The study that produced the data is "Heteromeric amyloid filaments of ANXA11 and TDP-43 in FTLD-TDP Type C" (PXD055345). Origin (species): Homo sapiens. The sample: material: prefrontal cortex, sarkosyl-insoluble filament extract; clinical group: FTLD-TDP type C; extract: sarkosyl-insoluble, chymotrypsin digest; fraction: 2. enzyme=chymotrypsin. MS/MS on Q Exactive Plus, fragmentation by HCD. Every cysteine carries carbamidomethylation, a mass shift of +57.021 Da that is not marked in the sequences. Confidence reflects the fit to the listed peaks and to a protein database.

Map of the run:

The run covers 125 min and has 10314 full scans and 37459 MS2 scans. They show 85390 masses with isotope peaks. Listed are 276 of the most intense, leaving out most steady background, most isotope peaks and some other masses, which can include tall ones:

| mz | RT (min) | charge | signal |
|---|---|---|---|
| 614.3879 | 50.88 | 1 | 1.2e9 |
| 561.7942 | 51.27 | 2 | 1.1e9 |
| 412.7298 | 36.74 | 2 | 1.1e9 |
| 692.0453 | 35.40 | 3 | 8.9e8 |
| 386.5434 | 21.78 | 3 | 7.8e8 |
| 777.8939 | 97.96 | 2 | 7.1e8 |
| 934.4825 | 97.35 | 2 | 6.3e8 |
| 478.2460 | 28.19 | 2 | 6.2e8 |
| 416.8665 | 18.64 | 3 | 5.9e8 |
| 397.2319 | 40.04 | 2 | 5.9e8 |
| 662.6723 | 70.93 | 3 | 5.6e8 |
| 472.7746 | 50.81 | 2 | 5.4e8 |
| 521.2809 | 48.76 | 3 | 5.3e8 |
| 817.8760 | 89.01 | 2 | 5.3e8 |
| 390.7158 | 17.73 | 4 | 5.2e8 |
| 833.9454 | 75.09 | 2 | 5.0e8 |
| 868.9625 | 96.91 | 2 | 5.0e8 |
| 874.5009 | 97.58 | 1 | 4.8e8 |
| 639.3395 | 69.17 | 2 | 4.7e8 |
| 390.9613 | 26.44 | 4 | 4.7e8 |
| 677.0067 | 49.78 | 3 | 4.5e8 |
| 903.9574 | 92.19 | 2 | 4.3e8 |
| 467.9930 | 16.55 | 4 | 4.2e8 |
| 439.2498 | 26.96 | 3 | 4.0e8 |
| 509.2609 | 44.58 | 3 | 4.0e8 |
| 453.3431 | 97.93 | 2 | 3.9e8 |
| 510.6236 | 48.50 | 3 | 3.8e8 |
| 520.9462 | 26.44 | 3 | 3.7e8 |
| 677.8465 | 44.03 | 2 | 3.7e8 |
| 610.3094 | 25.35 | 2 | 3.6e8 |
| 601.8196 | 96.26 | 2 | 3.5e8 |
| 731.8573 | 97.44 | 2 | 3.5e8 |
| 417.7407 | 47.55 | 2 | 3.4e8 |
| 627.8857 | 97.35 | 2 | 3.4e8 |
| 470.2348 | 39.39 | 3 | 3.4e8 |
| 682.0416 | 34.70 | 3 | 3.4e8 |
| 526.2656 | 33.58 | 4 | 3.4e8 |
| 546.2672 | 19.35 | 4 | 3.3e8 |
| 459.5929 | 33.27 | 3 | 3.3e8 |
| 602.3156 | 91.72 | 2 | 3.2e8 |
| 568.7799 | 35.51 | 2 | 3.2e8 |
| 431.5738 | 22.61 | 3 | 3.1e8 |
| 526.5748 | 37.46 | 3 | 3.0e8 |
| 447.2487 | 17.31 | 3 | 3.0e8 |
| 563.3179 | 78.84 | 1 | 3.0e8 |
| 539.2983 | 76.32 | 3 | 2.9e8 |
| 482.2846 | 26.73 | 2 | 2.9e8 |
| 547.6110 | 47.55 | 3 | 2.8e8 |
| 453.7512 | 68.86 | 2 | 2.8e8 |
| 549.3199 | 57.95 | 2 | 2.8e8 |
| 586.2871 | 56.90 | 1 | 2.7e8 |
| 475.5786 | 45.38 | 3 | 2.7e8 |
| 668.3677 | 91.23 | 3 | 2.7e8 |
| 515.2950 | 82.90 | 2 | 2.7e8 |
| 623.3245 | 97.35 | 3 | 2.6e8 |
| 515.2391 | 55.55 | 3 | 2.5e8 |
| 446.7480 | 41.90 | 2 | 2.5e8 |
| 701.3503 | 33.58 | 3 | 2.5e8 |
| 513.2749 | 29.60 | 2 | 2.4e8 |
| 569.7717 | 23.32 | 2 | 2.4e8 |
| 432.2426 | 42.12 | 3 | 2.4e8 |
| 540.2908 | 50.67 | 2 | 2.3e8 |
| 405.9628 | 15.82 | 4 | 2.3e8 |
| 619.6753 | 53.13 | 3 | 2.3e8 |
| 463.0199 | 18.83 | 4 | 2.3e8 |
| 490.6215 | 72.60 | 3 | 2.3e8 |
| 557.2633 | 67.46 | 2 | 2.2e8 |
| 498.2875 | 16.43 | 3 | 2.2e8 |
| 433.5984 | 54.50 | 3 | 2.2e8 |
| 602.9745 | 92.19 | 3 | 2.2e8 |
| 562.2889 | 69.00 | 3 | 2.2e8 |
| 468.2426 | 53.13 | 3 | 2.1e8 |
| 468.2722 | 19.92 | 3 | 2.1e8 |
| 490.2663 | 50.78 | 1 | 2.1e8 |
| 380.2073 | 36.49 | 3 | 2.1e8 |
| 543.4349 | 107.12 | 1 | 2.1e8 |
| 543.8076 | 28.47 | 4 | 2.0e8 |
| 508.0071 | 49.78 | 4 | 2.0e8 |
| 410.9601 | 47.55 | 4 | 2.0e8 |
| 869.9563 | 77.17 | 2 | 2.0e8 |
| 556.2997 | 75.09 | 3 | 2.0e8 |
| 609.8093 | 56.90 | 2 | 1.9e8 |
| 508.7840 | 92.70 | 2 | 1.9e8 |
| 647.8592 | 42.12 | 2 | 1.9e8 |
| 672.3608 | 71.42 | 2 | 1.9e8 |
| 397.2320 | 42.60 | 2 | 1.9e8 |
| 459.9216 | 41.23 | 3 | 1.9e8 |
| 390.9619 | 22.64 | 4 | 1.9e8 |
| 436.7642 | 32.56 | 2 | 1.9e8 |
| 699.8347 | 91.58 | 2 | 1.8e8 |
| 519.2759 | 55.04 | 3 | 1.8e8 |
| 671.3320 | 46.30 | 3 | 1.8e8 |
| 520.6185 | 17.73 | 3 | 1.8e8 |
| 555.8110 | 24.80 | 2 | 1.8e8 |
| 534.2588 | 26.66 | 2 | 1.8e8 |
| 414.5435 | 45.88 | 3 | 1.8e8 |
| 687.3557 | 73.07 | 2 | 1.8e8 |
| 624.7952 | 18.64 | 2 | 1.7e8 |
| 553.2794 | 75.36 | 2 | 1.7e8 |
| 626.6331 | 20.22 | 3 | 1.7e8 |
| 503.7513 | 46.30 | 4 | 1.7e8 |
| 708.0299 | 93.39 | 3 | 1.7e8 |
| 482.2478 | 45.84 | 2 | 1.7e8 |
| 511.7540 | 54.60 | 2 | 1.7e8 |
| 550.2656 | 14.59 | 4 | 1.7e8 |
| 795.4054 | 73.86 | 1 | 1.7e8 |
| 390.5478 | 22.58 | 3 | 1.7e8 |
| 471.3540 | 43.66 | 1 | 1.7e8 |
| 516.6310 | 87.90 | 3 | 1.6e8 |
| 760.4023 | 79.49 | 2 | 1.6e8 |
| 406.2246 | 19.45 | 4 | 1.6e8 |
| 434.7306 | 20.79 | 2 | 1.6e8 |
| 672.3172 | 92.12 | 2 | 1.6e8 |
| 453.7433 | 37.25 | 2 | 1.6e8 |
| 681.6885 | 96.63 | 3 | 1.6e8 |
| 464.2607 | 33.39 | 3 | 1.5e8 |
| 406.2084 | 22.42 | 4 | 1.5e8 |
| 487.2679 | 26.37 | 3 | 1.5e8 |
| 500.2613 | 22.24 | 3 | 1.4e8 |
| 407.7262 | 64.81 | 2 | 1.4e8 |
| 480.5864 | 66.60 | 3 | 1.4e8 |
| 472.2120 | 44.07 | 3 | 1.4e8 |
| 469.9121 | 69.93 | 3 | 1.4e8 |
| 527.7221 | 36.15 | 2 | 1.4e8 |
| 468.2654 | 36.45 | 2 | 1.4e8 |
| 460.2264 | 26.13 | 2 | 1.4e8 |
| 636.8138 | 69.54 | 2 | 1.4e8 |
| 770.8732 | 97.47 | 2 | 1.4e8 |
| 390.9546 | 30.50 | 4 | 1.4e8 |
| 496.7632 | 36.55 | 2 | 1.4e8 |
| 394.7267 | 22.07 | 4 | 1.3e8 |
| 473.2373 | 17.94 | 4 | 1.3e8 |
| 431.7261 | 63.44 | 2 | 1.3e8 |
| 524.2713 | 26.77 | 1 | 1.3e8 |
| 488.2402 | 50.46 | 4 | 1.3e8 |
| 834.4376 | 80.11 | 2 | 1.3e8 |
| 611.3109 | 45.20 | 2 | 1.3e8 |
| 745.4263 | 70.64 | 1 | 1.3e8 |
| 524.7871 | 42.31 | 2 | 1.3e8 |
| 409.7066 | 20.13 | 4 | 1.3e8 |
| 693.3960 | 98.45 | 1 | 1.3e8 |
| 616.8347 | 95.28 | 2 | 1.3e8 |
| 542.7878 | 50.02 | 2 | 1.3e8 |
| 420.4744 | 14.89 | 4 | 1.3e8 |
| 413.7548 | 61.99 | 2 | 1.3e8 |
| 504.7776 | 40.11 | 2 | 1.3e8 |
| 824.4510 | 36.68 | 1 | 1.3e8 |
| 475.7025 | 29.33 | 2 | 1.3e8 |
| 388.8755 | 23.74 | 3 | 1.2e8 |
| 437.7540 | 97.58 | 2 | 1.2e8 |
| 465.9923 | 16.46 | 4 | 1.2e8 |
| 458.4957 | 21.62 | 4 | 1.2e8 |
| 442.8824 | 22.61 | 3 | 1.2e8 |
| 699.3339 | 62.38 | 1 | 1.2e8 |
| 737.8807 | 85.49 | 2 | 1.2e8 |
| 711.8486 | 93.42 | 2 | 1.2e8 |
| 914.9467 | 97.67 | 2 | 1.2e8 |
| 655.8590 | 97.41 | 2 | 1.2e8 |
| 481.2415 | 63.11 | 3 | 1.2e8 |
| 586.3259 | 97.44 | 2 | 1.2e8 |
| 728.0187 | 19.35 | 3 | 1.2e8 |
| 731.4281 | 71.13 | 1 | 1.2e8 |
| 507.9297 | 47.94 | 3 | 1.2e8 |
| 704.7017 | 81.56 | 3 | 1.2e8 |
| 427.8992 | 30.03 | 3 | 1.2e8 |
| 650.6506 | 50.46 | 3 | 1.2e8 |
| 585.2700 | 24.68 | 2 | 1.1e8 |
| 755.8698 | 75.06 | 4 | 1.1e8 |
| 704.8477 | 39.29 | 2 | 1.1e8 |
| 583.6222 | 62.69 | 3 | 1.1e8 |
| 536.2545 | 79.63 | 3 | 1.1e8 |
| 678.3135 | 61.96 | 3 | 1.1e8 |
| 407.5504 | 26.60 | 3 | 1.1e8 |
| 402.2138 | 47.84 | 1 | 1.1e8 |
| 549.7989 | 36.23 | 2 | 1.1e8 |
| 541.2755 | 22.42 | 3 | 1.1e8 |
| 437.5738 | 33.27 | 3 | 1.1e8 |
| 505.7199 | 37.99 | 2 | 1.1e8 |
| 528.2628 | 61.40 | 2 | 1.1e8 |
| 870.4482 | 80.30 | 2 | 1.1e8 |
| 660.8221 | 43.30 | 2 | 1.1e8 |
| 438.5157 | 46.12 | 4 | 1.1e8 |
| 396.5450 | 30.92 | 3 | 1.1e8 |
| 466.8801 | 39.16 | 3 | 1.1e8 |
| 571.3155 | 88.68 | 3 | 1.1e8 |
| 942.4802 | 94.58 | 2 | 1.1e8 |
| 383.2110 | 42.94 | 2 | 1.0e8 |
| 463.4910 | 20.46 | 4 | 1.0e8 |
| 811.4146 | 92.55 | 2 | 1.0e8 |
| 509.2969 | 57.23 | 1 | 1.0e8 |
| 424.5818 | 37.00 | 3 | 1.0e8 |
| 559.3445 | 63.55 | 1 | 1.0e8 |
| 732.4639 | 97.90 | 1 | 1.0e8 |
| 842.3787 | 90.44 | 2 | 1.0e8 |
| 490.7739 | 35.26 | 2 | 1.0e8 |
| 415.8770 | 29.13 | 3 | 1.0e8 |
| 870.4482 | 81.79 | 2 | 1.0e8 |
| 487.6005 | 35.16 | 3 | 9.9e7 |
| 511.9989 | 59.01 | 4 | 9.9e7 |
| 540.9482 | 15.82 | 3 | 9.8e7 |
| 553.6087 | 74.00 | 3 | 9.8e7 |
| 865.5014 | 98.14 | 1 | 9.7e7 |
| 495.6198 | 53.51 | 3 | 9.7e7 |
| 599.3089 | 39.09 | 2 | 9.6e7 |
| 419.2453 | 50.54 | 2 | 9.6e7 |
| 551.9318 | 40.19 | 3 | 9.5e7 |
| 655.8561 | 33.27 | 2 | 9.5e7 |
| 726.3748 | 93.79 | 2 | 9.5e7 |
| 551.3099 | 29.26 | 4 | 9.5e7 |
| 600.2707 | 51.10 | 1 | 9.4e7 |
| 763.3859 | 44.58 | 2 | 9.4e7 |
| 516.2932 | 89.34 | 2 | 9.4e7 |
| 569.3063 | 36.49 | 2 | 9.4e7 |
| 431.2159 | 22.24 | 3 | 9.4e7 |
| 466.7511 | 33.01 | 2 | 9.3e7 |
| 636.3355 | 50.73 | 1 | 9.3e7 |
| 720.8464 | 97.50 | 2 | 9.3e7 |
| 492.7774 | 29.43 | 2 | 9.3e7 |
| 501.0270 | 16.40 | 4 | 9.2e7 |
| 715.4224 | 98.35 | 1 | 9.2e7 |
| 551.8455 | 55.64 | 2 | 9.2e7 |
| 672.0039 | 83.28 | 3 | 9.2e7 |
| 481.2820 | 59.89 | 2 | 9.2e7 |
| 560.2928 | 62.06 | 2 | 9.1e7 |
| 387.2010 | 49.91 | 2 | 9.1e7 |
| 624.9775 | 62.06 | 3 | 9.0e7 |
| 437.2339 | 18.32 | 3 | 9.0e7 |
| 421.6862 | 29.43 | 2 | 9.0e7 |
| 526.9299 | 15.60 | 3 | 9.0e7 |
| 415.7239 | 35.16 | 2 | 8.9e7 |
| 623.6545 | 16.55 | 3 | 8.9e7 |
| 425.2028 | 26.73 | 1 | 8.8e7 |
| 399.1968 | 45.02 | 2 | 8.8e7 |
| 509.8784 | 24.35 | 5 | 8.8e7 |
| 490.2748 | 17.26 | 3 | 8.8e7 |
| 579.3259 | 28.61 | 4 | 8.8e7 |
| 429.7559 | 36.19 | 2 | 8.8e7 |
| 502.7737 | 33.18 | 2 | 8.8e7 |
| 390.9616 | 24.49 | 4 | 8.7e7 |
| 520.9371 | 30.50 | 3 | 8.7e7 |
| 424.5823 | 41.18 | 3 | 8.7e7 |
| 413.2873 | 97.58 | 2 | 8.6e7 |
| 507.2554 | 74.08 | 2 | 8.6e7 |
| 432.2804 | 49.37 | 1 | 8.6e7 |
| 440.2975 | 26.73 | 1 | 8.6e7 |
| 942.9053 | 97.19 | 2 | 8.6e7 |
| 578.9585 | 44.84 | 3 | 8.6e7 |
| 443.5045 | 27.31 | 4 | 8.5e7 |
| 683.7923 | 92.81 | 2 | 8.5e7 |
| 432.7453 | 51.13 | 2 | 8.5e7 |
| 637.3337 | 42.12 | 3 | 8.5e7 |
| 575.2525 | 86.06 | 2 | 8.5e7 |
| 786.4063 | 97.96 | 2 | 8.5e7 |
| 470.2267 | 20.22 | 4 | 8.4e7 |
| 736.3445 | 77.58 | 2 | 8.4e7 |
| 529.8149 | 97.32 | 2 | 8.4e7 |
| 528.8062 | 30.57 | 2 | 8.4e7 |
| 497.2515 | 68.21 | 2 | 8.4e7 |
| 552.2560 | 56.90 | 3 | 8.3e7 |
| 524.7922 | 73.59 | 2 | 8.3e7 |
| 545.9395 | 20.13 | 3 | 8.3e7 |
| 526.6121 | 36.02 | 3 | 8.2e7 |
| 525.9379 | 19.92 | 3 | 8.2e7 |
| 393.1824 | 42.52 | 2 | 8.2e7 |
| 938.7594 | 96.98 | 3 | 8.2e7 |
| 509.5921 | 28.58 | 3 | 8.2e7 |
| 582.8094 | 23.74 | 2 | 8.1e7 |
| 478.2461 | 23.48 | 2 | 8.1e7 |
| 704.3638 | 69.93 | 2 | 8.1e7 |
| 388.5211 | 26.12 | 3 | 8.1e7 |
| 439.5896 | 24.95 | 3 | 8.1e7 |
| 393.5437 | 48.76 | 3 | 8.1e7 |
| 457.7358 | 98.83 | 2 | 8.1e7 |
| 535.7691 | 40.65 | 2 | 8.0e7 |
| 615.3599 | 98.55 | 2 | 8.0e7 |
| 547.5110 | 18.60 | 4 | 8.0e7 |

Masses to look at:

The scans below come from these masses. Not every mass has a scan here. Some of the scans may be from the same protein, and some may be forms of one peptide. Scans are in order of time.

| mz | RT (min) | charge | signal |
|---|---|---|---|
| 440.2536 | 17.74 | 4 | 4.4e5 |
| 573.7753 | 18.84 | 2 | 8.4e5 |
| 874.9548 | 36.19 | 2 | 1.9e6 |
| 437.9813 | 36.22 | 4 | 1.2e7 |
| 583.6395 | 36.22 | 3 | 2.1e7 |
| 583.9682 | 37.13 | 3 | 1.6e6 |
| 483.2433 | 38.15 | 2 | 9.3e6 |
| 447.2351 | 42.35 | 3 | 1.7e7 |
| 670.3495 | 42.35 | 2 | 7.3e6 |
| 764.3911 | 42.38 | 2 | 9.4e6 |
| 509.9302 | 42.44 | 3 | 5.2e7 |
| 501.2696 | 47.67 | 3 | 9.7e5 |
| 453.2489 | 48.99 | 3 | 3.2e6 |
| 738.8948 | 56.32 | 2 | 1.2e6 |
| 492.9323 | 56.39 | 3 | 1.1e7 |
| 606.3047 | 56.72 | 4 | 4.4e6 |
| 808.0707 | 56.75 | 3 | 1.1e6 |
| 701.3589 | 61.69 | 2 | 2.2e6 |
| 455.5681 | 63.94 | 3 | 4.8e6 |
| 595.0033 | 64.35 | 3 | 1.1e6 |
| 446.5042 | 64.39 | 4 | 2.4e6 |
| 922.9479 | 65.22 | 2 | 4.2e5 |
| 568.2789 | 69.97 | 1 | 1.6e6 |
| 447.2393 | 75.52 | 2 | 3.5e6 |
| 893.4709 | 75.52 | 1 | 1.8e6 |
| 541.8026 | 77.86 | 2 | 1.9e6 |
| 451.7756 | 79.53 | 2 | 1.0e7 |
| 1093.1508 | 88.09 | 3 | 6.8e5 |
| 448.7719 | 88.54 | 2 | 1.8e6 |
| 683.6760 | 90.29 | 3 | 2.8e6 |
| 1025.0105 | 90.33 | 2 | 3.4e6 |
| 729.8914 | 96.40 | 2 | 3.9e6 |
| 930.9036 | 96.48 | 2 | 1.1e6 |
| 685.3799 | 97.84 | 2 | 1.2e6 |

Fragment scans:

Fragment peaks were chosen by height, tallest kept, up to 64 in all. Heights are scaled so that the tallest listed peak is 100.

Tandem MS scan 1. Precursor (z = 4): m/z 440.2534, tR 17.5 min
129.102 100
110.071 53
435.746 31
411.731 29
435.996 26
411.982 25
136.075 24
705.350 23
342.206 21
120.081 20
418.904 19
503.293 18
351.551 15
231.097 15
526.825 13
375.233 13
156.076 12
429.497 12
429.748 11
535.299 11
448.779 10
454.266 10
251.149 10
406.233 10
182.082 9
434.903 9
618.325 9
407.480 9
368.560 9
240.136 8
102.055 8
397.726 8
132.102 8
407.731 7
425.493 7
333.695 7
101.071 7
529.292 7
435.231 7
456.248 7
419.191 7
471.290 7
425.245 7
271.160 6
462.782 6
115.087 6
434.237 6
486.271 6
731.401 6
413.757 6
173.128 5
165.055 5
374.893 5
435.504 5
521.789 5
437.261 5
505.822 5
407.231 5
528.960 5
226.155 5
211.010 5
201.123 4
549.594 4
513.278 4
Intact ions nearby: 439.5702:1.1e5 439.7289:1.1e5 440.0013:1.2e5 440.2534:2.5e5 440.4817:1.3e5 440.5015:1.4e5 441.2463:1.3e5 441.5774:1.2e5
Proposed sequence: RRRVDQLKSDQSRL isolated at M+1 (firm)
Peak assignments: 435.746: prec-NH3^4+, 435.996: prec-NH3^4+ M+1, 705.350: y(6), 342.206: b(5)^2+, 418.904: b(10)^3+, 503.293: y(4), 351.551: b(8)^3+, 526.825: b(8)^2+, 375.233: y(3), 454.266: b(7)-NH3^2+, 406.233: b(6)^2+, 618.325: y(5), 397.726: b(6)-NH3^2+, 132.102: y(1), 333.695: b(5)-NH3^2+, 101.071: imm. Q, 529.292: y(9)-NH3^2+, 456.248: int(VDQL), 271.160: b(6)^3+, 462.782: b(7)^2+, 486.271: y(4)-NH3, 435.504: prec-H2O^4+, 226.155: b(3)-H2O^2+

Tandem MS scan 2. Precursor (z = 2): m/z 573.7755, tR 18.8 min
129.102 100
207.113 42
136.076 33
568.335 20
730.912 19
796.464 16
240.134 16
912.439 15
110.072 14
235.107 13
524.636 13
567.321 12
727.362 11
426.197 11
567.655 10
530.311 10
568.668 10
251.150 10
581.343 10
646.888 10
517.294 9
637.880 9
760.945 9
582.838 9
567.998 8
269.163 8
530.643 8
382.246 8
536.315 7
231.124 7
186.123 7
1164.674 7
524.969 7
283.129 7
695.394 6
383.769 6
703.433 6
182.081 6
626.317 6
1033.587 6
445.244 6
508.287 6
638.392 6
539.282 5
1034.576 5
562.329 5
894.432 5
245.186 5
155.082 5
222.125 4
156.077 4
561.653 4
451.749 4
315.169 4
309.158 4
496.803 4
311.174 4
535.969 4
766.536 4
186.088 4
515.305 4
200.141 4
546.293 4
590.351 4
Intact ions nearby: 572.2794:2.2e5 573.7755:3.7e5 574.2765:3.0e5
Proposed sequence: AYGQTGTGKTY (tentative) or AYGQTASGKTY (speculative)
The fragments do not clearly separate these candidates.
Peak assignments for the first candidate: 207.113: a(2), 136.076: imm. Y, 912.439: y(9), 235.107: b(2), 727.362: y(7), 283.129: y(2), 182.081: y(1), 626.317: y(6), 894.432: y(9)-H2O

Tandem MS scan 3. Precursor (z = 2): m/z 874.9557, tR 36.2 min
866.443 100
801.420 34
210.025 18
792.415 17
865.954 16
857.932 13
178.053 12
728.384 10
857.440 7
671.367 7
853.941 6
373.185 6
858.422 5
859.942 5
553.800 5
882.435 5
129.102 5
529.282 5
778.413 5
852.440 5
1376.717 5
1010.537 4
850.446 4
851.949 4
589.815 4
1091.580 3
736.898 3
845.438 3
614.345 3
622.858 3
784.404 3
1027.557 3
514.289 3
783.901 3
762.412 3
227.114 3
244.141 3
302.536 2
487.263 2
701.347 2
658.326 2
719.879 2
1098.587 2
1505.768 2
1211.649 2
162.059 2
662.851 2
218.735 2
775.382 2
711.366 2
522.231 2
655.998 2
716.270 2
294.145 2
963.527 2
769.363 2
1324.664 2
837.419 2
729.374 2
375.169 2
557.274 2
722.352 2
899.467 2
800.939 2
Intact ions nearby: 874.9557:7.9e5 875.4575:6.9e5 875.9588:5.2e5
Proposed sequence: SREREQIKSLNNQF (firm)
Peak assignments: 866.443: prec-NH3^2+, 792.415: b(13)^2+, 865.954: prec-H2O^2+, 728.384: b(12)^2+, 671.367: b(11)^2+, 373.185: b(3), 882.435: b(7)-NH3, 529.282: b(4), 1376.717: y(11), 1010.537: b(8)-NH3, 850.446: y(7), 1091.580: y(9), 614.345: b(10)^2+, 784.404: b(13)-NH3^2+ M+1, 1027.557: b(8), 514.289: b(8)^2+, 783.901: b(13)-NH3^2+, 227.114: b(2)-NH3, 244.141: b(2), 658.326: b(5), 719.879: b(12)-NH3^2+, 1505.768: y(12), 662.851: b(11)-NH3^2+, 522.231: y(4), 294.145: y(2), 963.527: y(8), 769.363: b(6)-NH3, 722.352: y(6), 899.467: b(7)

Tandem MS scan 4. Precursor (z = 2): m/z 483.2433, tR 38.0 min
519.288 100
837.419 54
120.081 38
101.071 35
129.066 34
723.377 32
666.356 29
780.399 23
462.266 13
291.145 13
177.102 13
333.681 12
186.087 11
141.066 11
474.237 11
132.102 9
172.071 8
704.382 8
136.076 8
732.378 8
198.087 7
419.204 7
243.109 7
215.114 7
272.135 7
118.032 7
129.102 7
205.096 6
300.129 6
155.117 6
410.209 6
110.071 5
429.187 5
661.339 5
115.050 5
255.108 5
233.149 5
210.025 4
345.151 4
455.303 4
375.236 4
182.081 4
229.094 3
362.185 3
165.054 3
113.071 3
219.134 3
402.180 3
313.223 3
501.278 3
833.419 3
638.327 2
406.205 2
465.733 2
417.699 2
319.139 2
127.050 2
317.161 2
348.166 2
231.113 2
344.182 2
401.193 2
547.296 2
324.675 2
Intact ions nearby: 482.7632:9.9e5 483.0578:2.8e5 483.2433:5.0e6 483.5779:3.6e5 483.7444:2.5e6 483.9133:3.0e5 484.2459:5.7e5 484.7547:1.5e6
Proposed sequence: GAGGGFGSRSL (firm)
Peak assignments: 519.288: y(5), 837.419: y(9), 120.081: imm. F, 101.071: a(2), 129.066: b(2), 723.377: y(7), 666.356: y(6), 780.399: y(8), 462.266: y(4), 177.102: int(GF-CO), 333.681: y(6)^2+, 186.087: b(3), 474.237: prec-H2O^2+, 132.102: y(1), 172.071: int(GGG), 243.109: b(4), 215.114: a(4), 272.135: a(5), 205.096: int(GF), 300.129: b(5), 410.209: y(9)-H2O^2+, 429.187: b(6)-H2O, 115.050: int(GG), 375.236: y(3), 219.134: y(2), 501.278: y(5)-H2O, 417.699: b(10)^2+, 319.139: int(GGGF), 324.675: y(6)-H2O^2+

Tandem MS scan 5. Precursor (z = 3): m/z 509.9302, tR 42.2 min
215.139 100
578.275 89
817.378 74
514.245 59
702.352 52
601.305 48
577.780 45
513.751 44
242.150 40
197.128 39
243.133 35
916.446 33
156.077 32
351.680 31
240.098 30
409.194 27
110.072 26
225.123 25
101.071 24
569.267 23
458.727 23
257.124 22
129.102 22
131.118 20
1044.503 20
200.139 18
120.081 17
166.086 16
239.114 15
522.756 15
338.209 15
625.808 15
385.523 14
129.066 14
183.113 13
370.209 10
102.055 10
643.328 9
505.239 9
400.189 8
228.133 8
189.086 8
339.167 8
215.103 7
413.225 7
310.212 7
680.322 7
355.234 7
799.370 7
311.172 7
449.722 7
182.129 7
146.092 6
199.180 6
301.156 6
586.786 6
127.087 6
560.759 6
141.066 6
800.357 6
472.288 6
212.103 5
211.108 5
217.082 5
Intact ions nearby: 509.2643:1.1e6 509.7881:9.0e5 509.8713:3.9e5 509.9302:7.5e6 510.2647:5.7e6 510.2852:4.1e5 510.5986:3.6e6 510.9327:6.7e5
Proposed sequence: ELLQQVDTSTRTH (firm)
Peak assignments: 215.139: a(2), 578.275: y(10)-NH3^2+, 817.378: y(7), 514.245: y(9)-NH3^2+, 702.352: y(6), 601.305: y(5), 577.780: y(10)-H2O^2+, 513.751: y(9)-H2O^2+, 242.150: int(LQ), 243.133: b(2), 916.446: y(8), 156.077: y(1), 351.680: y(6)^2+, 409.194: y(7)^2+, 110.072: imm. H, 225.123: b(2)-H2O, 101.071: imm. Q, 458.727: y(8)^2+, 257.124: y(2), 1044.503: y(9), 200.139: int(QV-CO), 239.114: y(2)-H2O, 522.756: y(9)^2+, 338.209: b(3)-H2O, 129.066: y(2)^2+, 370.209: int(LQQ), 102.055: a(1), 643.328: y(11)^2+, 400.189: y(7)-H2O^2+, 228.133: int(QV), 189.086: int(TS), 215.103: int(VD), 413.225: y(3), 355.234: int(LLQ), 799.370: y(7)-H2O, 449.722: y(8)-H2O^2+, 301.156: y(5)^2+, 586.786: y(10)^2+, 800.357: y(7)-NH3, 217.082: int(DT)

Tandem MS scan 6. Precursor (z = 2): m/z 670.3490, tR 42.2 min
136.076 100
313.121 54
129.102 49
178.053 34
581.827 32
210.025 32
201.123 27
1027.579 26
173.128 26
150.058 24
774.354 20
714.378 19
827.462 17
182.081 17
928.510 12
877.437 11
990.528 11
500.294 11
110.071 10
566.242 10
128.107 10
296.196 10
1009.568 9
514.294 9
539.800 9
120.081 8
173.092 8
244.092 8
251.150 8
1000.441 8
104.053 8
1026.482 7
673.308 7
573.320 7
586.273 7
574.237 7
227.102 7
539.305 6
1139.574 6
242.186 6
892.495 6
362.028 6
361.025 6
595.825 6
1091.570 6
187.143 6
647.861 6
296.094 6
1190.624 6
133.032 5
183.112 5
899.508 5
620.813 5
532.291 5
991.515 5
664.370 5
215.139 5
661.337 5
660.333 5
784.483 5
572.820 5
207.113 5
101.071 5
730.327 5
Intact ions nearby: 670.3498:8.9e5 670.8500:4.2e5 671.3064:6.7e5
Proposed sequence: VTIKKDVDGAYM (firm)
Peak assignments: 136.076: imm. Y, 313.121: y(2), 201.123: b(2), 1027.579: b(10), 173.128: a(2), 150.058: y(1), 296.196: b(3)-H2O, 1009.568: b(10)-H2O, 514.294: b(10)^2+, 244.092: int(DGA), 104.053: imm. M, 1026.482: y(9), 1139.574: y(10), 242.186: int(IK), 595.825: b(11)^2+, 187.143: int(TI-CO), 1190.624: b(11), 183.112: b(2)-H2O, 899.508: b(8), 620.813: y(11)^2+, 215.139: int(TI), 661.337: prec-H2O^2+, 784.483: b(7)

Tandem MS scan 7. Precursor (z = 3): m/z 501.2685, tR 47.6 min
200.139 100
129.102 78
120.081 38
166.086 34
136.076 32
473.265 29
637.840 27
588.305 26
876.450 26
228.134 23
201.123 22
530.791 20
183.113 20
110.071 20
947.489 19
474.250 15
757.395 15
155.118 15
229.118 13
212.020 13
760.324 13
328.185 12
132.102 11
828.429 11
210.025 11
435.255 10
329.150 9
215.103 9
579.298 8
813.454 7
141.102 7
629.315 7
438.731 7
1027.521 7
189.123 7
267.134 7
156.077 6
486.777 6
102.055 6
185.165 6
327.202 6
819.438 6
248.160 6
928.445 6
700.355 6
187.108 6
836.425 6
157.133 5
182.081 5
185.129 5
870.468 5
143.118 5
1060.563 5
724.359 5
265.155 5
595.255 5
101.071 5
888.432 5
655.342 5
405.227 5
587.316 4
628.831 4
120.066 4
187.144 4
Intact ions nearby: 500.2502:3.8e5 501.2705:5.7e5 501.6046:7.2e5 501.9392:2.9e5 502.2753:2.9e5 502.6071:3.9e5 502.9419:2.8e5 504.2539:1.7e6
Proposed sequence: NLVDLAGSERQAKT (firm)
Peak assignments: 200.139: a(2), 637.840: y(12)^2+, 588.305: y(11)^2+, 876.450: y(8), 228.134: b(2), 530.791: y(10)^2+, 947.489: y(9), 474.250: y(9)^2+, 328.185: int(LVD), 579.298: y(11)-H2O^2+, 438.731: y(8)^2+, 102.055: y(1)-H2O, 327.202: b(3), 819.438: y(7), 248.160: y(2), 1060.563: y(10), 101.071: imm. Q, 628.831: y(12)-H2O^2+, 120.066: y(1)

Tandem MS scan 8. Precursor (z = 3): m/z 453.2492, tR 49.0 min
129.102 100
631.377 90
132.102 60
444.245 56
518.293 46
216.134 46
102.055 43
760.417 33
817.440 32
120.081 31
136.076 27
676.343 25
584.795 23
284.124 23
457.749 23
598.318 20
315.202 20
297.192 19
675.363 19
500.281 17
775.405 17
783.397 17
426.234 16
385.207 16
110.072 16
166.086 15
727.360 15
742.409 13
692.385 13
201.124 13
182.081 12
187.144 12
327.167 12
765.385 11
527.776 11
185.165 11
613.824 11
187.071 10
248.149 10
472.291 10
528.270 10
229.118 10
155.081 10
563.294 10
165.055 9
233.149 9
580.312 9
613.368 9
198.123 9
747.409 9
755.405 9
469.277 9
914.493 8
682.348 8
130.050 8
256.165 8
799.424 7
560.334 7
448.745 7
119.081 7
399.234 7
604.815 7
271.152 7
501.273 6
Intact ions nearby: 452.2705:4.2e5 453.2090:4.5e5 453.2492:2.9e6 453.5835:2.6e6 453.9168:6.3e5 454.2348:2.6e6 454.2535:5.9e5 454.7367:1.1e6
Proposed sequence: SKVEPGELRETL (firm)
Peak assignments: 631.377: y(5), 132.102: y(1), 444.245: b(4), 518.293: y(4), 216.134: b(2), 102.055: imm. E, 760.417: y(6), 817.440: y(7), 284.124: int(EPG), 457.749: y(8)^2+, 598.318: b(6), 315.202: b(3), 297.192: b(3)-H2O, 500.281: y(4)-H2O, 426.234: b(4)-H2O, 727.360: b(7), 742.409: y(6)-H2O, 201.124: int(VE-CO), 613.824: b(11)^2+, 187.071: int(GE), 229.118: int(VE), 155.081: int(PG), 563.294: b(10)^2+, 233.149: y(2), 580.312: b(6)-H2O, 613.368: y(5)-H2O, 198.123: b(2)-H2O, 914.493: y(8), 682.348: int(PGELRE), 799.424: y(7)-H2O, 448.745: y(8)-H2O^2+, 399.234: int(ELR), 604.815: b(11)-H2O^2+, 271.152: b(5)^2+

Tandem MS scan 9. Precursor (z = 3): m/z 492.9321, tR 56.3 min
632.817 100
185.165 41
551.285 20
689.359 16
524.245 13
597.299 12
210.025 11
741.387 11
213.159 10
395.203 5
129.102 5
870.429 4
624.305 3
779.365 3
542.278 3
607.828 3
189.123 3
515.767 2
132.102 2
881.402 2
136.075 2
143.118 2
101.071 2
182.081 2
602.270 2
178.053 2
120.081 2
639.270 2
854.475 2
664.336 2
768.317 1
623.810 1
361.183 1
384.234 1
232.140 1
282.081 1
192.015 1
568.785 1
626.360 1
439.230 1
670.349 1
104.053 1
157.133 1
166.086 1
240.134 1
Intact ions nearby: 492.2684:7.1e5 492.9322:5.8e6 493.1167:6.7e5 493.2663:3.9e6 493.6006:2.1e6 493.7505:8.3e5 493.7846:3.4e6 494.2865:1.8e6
Proposed sequence: VIAGVRLEDEGRY (firm)
Peak assignments: 632.817: y(11)^2+, 185.165: a(2), 689.359: y(12)^2+, 524.245: y(4), 597.299: y(10)^2+, 213.159: b(2), 395.203: y(3), 624.305: y(11)-NH3^2+, 881.402: y(7), 136.075: imm. Y, 182.081: y(1), 639.270: y(5), 768.317: y(6), 623.810: y(11)-H2O^2+, 384.234: int(AGVR), 568.785: y(9)^2+

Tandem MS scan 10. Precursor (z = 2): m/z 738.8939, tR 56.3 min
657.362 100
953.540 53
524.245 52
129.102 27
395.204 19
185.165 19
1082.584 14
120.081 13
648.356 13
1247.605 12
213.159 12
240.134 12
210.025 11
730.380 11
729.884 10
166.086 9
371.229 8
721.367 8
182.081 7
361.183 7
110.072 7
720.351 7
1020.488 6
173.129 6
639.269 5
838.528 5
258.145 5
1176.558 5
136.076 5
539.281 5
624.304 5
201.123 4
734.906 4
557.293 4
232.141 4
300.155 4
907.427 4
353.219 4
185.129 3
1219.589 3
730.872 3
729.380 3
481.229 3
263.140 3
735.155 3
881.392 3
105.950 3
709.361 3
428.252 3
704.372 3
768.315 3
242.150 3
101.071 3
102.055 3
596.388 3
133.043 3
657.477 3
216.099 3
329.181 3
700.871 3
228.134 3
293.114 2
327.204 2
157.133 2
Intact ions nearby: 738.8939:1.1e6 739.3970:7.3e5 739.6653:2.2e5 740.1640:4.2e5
Same neutral mass as scan 9, at another charge and at about the same time. Shared peaks include that scan's b(2), y(1), y(3), y(4), y(5), y(6) and y(7).
Proposed sequence: VIAGVRLEDEGRY (firm)
Peak assignments: 953.540: b(9), 524.245: y(4), 395.204: y(3), 185.165: a(2), 1082.584: b(10), 648.356: b(12)^2+, 1247.605: y(11)-NH3, 213.159: b(2), 730.380: prec-NH3^2+, 729.884: prec-H2O^2+, 182.081: y(1), 639.269: y(5), 1176.558: y(10)-NH3, 136.076: imm. Y, 624.304: y(11)-NH3^2+, 185.129: int(IA), 881.392: y(7), 768.315: y(6), 242.150: int(IAG), 102.055: imm. E, 596.388: b(6), 228.134: int(AGV), 157.133: int(IA-CO)

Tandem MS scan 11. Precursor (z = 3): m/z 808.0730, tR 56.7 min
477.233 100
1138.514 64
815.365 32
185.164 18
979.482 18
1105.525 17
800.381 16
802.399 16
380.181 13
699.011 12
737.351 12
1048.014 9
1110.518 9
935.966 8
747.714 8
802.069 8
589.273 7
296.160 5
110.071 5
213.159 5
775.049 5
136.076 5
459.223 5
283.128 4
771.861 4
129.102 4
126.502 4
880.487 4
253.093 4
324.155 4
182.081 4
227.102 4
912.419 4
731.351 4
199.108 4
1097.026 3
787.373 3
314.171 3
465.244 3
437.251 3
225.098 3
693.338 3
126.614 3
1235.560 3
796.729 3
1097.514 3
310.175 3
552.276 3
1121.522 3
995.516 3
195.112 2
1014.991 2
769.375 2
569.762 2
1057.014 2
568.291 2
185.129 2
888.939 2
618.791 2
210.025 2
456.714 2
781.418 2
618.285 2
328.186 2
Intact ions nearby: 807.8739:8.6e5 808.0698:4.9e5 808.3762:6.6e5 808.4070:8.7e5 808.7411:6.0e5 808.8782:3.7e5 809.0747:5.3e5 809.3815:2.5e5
Proposed sequence: VIDHSGARLGEYEDVSRVEKY (firm)
Peak assignments: 185.164: a(2), 979.482: y(17)^2+, 1105.525: y(19)^2+, 802.399: prec-NH3^3+, 699.011: y(18)^3+, 737.351: y(12)^2+, 1048.014: y(18)^2+, 935.966: y(16)^2+, 802.069: prec-H2O^3+, 110.071: imm. H, 213.159: b(2), 775.049: y(20)^3+, 136.076: imm. Y, 771.861: b(14)^2+, 880.487: y(7), 182.081: y(1), 465.244: b(4), 437.251: a(4), 310.175: y(2), 552.276: b(5), 995.516: y(8), 1057.014: b(19)^2+, 568.291: b(11)^2+, 781.418: y(6), 328.186: b(3)

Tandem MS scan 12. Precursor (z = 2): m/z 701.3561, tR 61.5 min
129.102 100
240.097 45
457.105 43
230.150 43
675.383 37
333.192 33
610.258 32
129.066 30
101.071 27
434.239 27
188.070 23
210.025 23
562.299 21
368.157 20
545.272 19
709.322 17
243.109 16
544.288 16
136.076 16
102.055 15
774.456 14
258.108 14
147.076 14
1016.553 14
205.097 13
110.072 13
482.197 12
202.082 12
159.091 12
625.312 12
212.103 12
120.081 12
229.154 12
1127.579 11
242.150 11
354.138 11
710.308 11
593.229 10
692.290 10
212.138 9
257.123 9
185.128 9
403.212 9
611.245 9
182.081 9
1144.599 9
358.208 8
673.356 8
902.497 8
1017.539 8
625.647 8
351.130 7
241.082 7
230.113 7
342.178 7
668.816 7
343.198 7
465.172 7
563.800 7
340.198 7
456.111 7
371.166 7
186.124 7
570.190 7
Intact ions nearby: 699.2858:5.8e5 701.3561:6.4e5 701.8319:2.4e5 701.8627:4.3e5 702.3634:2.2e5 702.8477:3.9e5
Proposed sequence: EQQNQVLQTKW (firm)
Peak assignments: 240.097: b(2)-H2O, 230.150: int(TK), 675.383: y(5), 333.192: y(2), 610.258: b(5)-H2O, 101.071: imm. Q, 434.239: y(3), 562.299: y(4), 368.157: b(3)-H2O, 545.272: y(4)-NH3, 709.322: b(6)-H2O, 243.109: int(QN), 544.288: y(4)-H2O, 102.055: a(1), 774.456: y(6), 258.108: b(2), 1016.553: y(8), 205.097: y(1), 482.197: b(4)-H2O, 159.091: imm. W, 1127.579: y(9)-NH3, 242.150: int(LQ), 710.308: b(6)-NH3, 212.138: int(TK-H2O), 257.123: int(QQ), 611.245: b(5)-NH3, 1144.599: y(9), 358.208: int(QTK), 902.497: y(7), 241.082: b(2)-NH3, 230.113: a(2), 342.178: int(NQV), 343.198: int(LQT), 563.800: y(9)-H2O^2+, 340.198: int(QTK-H2O), 371.166: int(QQN)

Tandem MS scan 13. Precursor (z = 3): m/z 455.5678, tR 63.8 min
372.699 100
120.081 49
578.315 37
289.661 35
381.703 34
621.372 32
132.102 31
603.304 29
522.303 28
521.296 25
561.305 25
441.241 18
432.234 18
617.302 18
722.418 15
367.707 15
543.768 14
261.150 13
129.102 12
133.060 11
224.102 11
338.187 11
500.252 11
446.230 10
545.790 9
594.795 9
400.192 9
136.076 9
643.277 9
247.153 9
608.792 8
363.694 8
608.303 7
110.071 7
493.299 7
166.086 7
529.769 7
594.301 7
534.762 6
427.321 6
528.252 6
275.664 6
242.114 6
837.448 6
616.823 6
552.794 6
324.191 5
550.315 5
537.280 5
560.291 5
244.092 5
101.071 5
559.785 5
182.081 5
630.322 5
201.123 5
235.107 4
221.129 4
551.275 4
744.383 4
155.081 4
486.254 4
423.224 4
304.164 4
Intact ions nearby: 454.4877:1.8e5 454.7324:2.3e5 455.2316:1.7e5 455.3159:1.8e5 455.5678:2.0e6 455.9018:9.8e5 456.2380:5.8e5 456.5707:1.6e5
Proposed sequence: DQRQDTVRSFL (firm)
Peak assignments: 120.081: imm. F, 621.372: y(5), 132.102: y(1), 522.303: y(4), 561.305: y(9)^2+, 617.302: b(10)^2+, 722.418: y(6), 543.768: b(9)^2+, 500.252: b(8)^2+, 400.192: b(3), 643.277: b(5), 608.792: b(10)-NH3^2+, 608.303: b(10)-H2O^2+, 534.762: b(9)-H2O^2+, 528.252: b(4), 837.448: y(7), 616.823: y(10)-NH3^2+, 552.794: y(9)-NH3^2+, 244.092: b(2), 101.071: imm. Q

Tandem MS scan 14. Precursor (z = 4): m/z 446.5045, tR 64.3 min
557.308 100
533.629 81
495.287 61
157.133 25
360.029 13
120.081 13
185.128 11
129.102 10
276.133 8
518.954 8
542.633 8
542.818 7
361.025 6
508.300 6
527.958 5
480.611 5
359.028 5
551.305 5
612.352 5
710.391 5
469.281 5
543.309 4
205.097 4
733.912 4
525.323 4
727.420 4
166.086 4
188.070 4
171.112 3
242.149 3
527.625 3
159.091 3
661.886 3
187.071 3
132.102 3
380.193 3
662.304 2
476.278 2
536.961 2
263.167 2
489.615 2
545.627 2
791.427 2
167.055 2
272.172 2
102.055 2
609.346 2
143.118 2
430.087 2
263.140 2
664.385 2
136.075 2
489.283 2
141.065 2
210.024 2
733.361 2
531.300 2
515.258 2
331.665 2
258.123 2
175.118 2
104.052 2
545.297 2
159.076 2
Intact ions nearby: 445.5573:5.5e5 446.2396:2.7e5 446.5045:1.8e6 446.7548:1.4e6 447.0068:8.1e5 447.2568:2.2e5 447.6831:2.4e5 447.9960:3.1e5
Proposed sequence: LADGSVRFPITTPRPR (firm)
Peak assignments: 557.308: y(15)^3+, 533.629: y(14)^3+, 495.287: y(13)^3+, 157.133: a(2), 120.081: imm. F, 185.128: b(2), 542.818: y(9)^2+, 508.300: y(4)-NH3, 612.352: y(10)-NH3^2+, 710.391: y(6)-NH3, 469.281: y(8)^2+, 733.912: y(13)-NH3^2+, 525.323: y(4), 727.420: y(6), 661.886: y(11)-NH3^2+, 187.071: int(AD), 476.278: y(12)^3+, 536.961: b(15)^3+, 263.167: y(4)^2+, 791.427: y(14)-NH3^2+, 272.172: y(2), 609.346: y(5)-NH3, 175.118: y(1), 159.076: int(AD-CO)

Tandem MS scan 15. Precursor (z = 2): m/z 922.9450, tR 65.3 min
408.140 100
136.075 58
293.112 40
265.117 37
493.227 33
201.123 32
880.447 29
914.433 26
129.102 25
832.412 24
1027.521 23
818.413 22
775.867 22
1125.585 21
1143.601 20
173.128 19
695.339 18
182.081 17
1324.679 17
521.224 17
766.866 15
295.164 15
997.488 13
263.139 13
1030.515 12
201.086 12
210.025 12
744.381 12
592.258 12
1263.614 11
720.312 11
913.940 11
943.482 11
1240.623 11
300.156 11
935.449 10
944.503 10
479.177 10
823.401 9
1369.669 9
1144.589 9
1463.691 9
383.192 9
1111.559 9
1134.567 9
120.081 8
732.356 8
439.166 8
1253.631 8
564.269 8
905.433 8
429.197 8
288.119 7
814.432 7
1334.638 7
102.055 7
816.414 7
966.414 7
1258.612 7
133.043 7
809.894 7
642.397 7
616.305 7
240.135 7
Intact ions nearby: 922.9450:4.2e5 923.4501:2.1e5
Proposed sequence: YEDIAQKSKAEAESLY (firm)
Peak assignments: 408.140: b(3), 136.075: imm. Y, 293.112: b(2), 265.117: a(2), 493.227: y(4)-H2O, 201.123: int(SL), 914.433: prec-NH3^2+, 832.412: b(15)^2+, 775.867: b(14)^2+, 1125.585: y(10), 173.128: int(SL-CO), 182.081: y(1), 1324.679: y(12), 521.224: b(4), 766.866: b(14)-H2O^2+, 295.164: y(2), 997.488: y(9), 201.086: int(AE), 592.258: b(5), 1263.614: b(11), 720.312: b(6), 913.940: prec-H2O^2+, 300.156: int(DIA), 935.449: b(8), 823.401: b(15)-H2O^2+, 1463.691: b(13), 1134.567: b(10), 732.356: b(13)^2+, 1253.631: y(11), 564.269: y(5)-H2O, 429.197: int(EDIA), 288.119: int(AES), 1334.638: b(12), 102.055: imm. E

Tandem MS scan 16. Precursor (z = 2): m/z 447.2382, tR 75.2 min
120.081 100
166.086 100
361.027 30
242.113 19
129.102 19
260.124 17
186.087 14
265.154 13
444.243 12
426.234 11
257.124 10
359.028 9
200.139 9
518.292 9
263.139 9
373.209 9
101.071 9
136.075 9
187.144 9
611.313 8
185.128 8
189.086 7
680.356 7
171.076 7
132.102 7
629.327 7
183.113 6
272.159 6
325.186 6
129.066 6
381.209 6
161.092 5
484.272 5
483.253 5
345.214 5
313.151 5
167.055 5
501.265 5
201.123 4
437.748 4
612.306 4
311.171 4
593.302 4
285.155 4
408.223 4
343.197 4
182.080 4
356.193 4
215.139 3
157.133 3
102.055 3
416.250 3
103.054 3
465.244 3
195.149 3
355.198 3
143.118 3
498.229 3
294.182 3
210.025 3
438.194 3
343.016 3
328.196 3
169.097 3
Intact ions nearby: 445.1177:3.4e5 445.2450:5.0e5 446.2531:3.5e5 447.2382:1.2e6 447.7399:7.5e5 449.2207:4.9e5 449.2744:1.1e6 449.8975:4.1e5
Proposed sequence: TSALAGQVF (firm)
Peak assignments: 120.081: imm. F, 166.086: y(1), 242.113: b(3)-H2O, 260.124: b(3), 186.087: int(GQ), 265.154: y(2), 444.243: b(5), 426.234: b(5)-H2O, 257.124: int(AGQ), 373.209: b(4), 101.071: imm. Q, 611.313: b(7)-H2O, 185.128: int(AL), 189.086: b(2), 171.076: b(2)-H2O, 629.327: b(7), 272.159: int(SAL), 129.066: int(AG), 161.092: a(2), 483.253: b(6)-H2O, 345.214: a(4), 501.265: b(6), 285.155: int(GQV), 343.197: int(SALA), 356.193: int(AGQV), 157.133: int(AL-CO), 416.250: a(5), 355.198: b(4)-H2O

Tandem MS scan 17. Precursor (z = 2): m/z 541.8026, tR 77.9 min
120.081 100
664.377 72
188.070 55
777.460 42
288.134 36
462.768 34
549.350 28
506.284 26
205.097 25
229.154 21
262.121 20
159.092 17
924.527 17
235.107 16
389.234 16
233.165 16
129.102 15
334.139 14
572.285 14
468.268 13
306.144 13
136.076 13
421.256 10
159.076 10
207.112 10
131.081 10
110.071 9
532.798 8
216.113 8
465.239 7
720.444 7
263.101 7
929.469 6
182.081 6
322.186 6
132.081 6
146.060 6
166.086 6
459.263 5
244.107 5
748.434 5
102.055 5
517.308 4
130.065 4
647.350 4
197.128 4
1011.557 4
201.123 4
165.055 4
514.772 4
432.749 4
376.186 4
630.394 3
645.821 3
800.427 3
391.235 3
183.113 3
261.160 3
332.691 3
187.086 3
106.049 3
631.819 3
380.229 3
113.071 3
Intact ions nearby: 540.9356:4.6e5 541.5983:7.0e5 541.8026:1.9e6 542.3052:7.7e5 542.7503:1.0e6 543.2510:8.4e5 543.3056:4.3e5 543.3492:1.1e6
Proposed sequence: ASFIDKVRF (firm)
Peak assignments: 120.081: imm. F, 664.377: y(5), 777.460: y(6), 288.134: b(3)-H2O, 462.768: y(7)^2+, 549.350: y(4), 506.284: y(8)^2+, 924.527: y(7), 235.107: int(SF), 389.234: y(6)^2+, 233.165: int(FI-CO), 306.144: b(3), 421.256: y(3), 159.076: b(2), 207.112: int(SF-CO), 131.081: a(2), 532.798: prec-H2O^2+, 322.186: y(2), 166.086: y(1), 459.263: b(8)^2+, 647.350: y(5)-NH3, 1011.557: y(8), 376.186: int(FID), 261.160: int(FI), 332.691: y(5)^2+, 380.229: y(6)-H2O^2+

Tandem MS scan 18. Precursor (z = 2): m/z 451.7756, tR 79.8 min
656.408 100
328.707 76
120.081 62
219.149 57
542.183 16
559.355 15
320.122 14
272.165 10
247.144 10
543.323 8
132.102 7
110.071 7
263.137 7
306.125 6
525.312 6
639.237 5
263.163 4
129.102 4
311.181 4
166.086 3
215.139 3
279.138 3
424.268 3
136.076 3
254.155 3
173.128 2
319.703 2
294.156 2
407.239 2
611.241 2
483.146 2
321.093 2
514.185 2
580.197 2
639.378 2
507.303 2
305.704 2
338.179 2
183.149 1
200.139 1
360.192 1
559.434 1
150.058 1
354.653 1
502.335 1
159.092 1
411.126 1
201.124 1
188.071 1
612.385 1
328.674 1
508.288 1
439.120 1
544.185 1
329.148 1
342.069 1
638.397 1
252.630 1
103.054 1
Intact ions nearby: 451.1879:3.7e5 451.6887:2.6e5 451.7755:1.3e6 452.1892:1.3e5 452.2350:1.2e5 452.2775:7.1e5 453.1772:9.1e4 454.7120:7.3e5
Proposed sequence: FVPGRLTL (good)
Peak assignments: 656.408: y(6), 328.707: y(6)^2+, 120.081: imm. F, 219.149: a(2), 559.355: y(5), 247.144: b(2), 132.102: y(1), 525.312: int(PGRLT), 311.181: int(PGR), 215.139: y(2)-H2O, 424.268: int(PGRL), 319.703: y(6)-H2O^2+, 639.378: y(6)-NH3, 502.335: y(4), 638.397: y(6)-H2O

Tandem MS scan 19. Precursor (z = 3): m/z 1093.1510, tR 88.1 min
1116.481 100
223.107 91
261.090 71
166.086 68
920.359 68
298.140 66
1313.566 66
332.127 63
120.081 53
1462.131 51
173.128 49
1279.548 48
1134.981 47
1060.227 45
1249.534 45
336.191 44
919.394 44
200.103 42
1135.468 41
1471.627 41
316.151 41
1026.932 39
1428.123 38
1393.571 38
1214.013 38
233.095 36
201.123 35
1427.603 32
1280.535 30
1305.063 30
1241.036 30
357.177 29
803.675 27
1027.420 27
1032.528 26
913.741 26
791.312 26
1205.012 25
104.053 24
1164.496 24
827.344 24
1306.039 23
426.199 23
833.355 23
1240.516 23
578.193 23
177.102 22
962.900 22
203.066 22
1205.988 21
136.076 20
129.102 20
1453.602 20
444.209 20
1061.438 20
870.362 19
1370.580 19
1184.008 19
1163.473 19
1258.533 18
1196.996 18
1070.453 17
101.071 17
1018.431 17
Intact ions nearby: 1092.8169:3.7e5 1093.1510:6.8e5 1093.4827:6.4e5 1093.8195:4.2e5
Proposed sequence: MEAMDGREPVYNSNKDSQSEGTAQLDSIGF isolated at M+1 (firm)
Peak assignments: 1116.481: b(10), 223.107: y(2), 261.090: b(2), 166.086: y(1), 920.359: b(8), 298.140: int(LDS-H2O), 1313.566: b(24)^2+, 332.127: b(3), 120.081: imm. F, 1462.131: b(27)-H2O^2+, 173.128: int(SI-CO), 1279.548: b(11), 1134.981: b(20)^2+, 1249.534: b(23)^2+, 336.191: y(3), 919.394: b(16)^2+, 200.103: int(AQ), 316.151: int(LDS), 1026.932: b(18)^2+, 1393.571: b(12), 1214.013: b(22)^2+, 233.095: a(2), 201.123: int(SI), 1427.603: b(26)^2+, 1305.063: b(24)-NH3^2+, 357.177: int(QLD), 791.312: b(7), 1205.012: b(22)-H2O^2+, 104.053: imm. M, 1240.516: b(23)-H2O^2+, 578.193: b(5), 962.900: b(17)^2+, 203.066: int(DS), 136.076: imm. Y, 444.209: int(QLDS), 1061.438: b(19)-H2O^2+, 1163.473: b(21)^2+, 1070.453: b(19)^2+, 101.071: imm. Q, 1018.431: b(18)-NH3^2+

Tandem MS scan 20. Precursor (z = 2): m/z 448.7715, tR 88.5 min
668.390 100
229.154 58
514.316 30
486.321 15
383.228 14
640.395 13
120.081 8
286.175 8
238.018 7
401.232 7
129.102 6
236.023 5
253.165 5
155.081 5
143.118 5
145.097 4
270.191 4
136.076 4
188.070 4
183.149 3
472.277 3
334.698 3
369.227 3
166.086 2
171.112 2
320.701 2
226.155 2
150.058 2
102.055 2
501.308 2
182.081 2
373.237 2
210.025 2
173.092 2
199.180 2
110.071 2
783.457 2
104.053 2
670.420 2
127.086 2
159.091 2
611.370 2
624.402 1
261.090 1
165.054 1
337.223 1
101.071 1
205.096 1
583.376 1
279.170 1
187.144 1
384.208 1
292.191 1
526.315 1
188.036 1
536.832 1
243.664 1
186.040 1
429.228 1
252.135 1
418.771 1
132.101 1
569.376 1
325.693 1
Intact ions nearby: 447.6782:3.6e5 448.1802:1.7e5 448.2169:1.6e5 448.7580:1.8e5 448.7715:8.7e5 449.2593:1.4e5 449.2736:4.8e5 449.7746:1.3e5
Proposed sequence: LRMLPGPL (firm)
Peak assignments: 668.390: b(6), 229.154: y(2), 514.316: b(4), 486.321: a(4), 383.228: y(4), 640.395: a(6), 286.175: y(3), 401.232: b(3), 253.165: b(2)-NH3, 155.081: int(PG), 270.191: b(2), 334.698: b(6)^2+, 373.237: a(3), 783.457: y(7), 104.053: imm. M, 127.086: int(PG-CO), 611.370: b(5), 583.376: a(5), 384.208: b(3)-NH3, 252.135: int(PGP), 132.101: y(1), 325.693: b(6)-H2O^2+

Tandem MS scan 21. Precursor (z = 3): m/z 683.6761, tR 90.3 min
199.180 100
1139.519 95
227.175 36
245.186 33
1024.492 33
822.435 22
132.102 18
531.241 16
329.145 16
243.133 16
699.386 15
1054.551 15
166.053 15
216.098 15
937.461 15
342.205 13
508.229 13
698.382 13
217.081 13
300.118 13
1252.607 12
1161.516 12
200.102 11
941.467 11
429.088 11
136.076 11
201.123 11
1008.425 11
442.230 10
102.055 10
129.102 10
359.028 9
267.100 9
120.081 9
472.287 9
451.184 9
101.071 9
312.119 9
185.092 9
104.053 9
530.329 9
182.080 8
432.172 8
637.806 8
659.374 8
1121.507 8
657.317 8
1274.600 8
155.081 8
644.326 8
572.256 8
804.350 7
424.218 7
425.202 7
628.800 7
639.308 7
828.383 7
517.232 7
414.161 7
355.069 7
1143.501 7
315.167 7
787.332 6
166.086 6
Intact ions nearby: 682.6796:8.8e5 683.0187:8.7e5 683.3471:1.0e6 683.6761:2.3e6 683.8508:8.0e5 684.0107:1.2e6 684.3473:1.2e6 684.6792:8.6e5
Proposed sequence: QAELSQM(ox)QTQISETNVIL (firm)
Peak assignments: 227.175: y(2)-H2O, 245.186: y(2), 132.102: y(1), 329.145: b(3), 1161.516: b(10), 200.102: b(2), 442.230: b(4), 102.055: imm. E, 101.071: a(1), 312.119: b(3)-NH3, 104.053: imm. M, 432.172: int(SETN), 657.317: b(6), 1274.600: b(11), 804.350: b(7), 424.218: b(4)-H2O, 425.202: b(4)-NH3, 639.308: b(6)-H2O, 1143.501: b(10)-H2O, 315.167: int(TNV), 787.332: b(7)-NH3

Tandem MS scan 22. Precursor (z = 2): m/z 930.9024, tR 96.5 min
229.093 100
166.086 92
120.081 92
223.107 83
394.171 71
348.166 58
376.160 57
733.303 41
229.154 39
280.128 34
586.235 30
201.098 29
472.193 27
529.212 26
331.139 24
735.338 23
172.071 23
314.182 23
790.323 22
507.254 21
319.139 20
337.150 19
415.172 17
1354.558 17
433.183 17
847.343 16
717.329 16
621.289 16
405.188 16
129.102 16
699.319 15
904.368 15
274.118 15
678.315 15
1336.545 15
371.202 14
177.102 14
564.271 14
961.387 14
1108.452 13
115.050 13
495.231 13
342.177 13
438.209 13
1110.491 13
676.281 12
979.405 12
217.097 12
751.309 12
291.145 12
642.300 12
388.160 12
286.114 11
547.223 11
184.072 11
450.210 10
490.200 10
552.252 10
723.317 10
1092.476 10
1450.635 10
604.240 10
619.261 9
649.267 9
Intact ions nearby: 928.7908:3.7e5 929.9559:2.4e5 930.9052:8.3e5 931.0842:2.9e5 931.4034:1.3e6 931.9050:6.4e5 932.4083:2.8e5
Proposed sequence: GGGGFGGGGFGGGGFGGGGIGGGGF (firm)
Peak assignments: 229.093: b(4), 166.086: y(1), 120.081: imm. F, 223.107: y(2), 394.171: y(5), 348.166: a(5), 376.160: b(5), 733.303: b(10)-H2O, 280.128: y(3), 586.235: b(9)-H2O, 201.098: a(4), 472.193: b(7)-H2O, 529.212: b(8)-H2O, 735.338: y(10), 172.071: b(3), 790.323: b(11)-H2O, 507.254: y(6), 319.139: y(4)-H2O, 337.150: y(4), 415.172: b(6)-H2O, 1354.558: b(19), 433.183: b(6), 847.343: b(12)-H2O, 621.289: y(8), 405.188: a(6), 904.368: b(13)-H2O, 678.315: y(9), 1336.545: b(19)-H2O, 564.271: y(7), 961.387: b(14)-H2O, 1108.452: b(15)-H2O, 115.050: b(2), 1110.491: y(15), 979.405: b(14), 751.309: b(10), 547.223: b(8), 490.200: b(7), 723.317: a(10), 604.240: b(9)

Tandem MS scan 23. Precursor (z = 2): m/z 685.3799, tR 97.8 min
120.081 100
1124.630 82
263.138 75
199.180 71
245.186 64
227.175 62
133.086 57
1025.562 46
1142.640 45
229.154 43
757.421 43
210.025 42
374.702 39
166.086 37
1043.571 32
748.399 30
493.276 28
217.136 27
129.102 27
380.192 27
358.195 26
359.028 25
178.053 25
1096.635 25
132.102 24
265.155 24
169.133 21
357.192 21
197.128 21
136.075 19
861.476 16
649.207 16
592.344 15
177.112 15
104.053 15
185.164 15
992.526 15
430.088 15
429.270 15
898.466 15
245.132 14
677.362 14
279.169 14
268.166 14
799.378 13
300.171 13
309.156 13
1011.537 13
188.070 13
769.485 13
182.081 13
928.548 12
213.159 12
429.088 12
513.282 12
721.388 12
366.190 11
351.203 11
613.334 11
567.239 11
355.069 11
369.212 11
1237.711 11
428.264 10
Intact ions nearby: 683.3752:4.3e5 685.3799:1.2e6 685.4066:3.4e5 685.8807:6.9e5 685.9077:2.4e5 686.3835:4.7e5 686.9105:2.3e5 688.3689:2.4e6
Proposed sequence: MLPVATPPNAIVF (good)
Peak assignments: 120.081: imm. F, 757.421: y(7), 166.086: y(1), 217.136: a(2), 265.155: y(2), 104.053: imm. M, 992.526: b(10), 245.132: b(2), 1011.537: y(10)-NH3, 613.334: b(6)

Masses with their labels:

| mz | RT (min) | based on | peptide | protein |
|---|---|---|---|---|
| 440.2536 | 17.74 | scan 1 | RRRVDQLKSDQSRL isolated at M+1 | KRT1 (or a close relative), a contaminant |
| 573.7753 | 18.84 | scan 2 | AYGQTGTGKTY (uncertain) | KIF3B (or a close relative), if the peptide is right |
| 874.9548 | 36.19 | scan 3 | SREREQIKSLNNQF | KRT1 (or a close relative), a contaminant |
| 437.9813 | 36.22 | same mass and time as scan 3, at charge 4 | SREREQIKSLNNQF | KRT1 (or a close relative), a contaminant |
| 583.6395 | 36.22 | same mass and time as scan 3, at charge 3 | SREREQIKSLNNQF | KRT1 (or a close relative), a contaminant |
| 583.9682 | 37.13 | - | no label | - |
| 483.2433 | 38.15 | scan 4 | GAGGGFGSRSL | KRT1 (or a close relative), a contaminant |
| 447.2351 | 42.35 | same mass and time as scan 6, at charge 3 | VTIKKDVDGAYM | KRT1 (or a close relative), a contaminant |
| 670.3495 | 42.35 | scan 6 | VTIKKDVDGAYM | KRT1 (or a close relative), a contaminant |
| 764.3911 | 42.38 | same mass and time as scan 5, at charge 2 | ELLQQVDTSTRTH | KRT1 (or a close relative), a contaminant |
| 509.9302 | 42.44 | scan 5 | ELLQQVDTSTRTH | KRT1 (or a close relative), a contaminant |
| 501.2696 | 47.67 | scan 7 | NLVDLAGSERQAKT | KIF3B |
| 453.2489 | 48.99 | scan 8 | SKVEPGELRETL | HAPLN2 |
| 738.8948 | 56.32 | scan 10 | VIAGVRLEDEGRY | HAPLN2 |
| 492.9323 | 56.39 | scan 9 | VIAGVRLEDEGRY | HAPLN2 |
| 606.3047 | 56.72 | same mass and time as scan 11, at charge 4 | VIDHSGARLGEYEDVSRVEKY | TBCB |
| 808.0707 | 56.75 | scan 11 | VIDHSGARLGEYEDVSRVEKY | TBCB |
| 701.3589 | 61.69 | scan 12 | EQQNQVLQTKW | KRT1 (or a close relative), a contaminant |
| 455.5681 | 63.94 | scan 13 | DQRQDTVRSFL | TBCB |
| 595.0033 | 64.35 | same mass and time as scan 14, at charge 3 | LADGSVRFPITTPRPR | HAPLN2 |
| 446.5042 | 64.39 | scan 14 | LADGSVRFPITTPRPR | HAPLN2 |
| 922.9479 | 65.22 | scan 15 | YEDIAQKSKAEAESLY | KRT1 (or a close relative), a contaminant |
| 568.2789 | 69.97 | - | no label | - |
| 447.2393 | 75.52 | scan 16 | TSALAGQVF | HAPLN2 |
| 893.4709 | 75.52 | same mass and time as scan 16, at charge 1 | TSALAGQVF | HAPLN2 |
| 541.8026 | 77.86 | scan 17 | ASFIDKVRF | KRT1 (or a close relative), a contaminant |
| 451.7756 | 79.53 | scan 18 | FVPGRLTL | HAPLN2 |
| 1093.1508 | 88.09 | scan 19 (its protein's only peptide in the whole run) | MEAMDGREPVYNSNKDSQSEGTAQLDSIGF isolated at M+1 | ARHGAP26 (rests on one peptide) |
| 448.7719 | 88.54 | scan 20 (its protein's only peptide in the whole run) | LRMLPGPL | ARHGAP26 (rests on one peptide) |
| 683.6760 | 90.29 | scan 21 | QAELSQM(ox)QTQISETNVIL | KRT1 (or a close relative), a contaminant |
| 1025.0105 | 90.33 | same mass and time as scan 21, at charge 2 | QAELSQM(ox)QTQISETNVIL | KRT1 (or a close relative), a contaminant |
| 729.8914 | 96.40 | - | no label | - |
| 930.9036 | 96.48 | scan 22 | GGGGFGGGGFGGGGFGGGGIGGGGF | KRT1 (or a close relative), a contaminant |
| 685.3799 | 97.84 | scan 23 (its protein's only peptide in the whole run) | MLPVATPPNAIVF | SLC13A2 (or a close relative) (rests on one peptide) |

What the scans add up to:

- Scans 1, 3, 4, 5, 6, 12, 15, 17, 21 and 22: 10 peptides of Keratin, type II cytoskeletal 1 (KRT1, P04264), a common contaminant. These scans cover residues 57-67, 95-119, 178-200, 202-225, 239-252, 285-296, 320-337 and 358-373 of its 644 residues. 2 of the peptides could also come from a close relative.
- Scans 8, 9, 10, 14, 16 and 18: 5 peptides of Hyaluronan and proteoglycan link protein 2 (HAPLN2, Q9GZV7). These scans cover residues 71-82, 114-126, 242-258 and 295-310 of its 340 residues.
- Scans 11 and 13: 2 peptides of Tubulin-folding cofactor B (TBCB, Q99426). These scans cover residues 87-107 and 115-125 of its 244 residues.
- Scans 19 and 20: 2 peptides of Rho GTPase-activating protein 26 (ARHGAP26, Q9UNA1). These scans cover residues 361-390 and 457-464 of its 814 residues.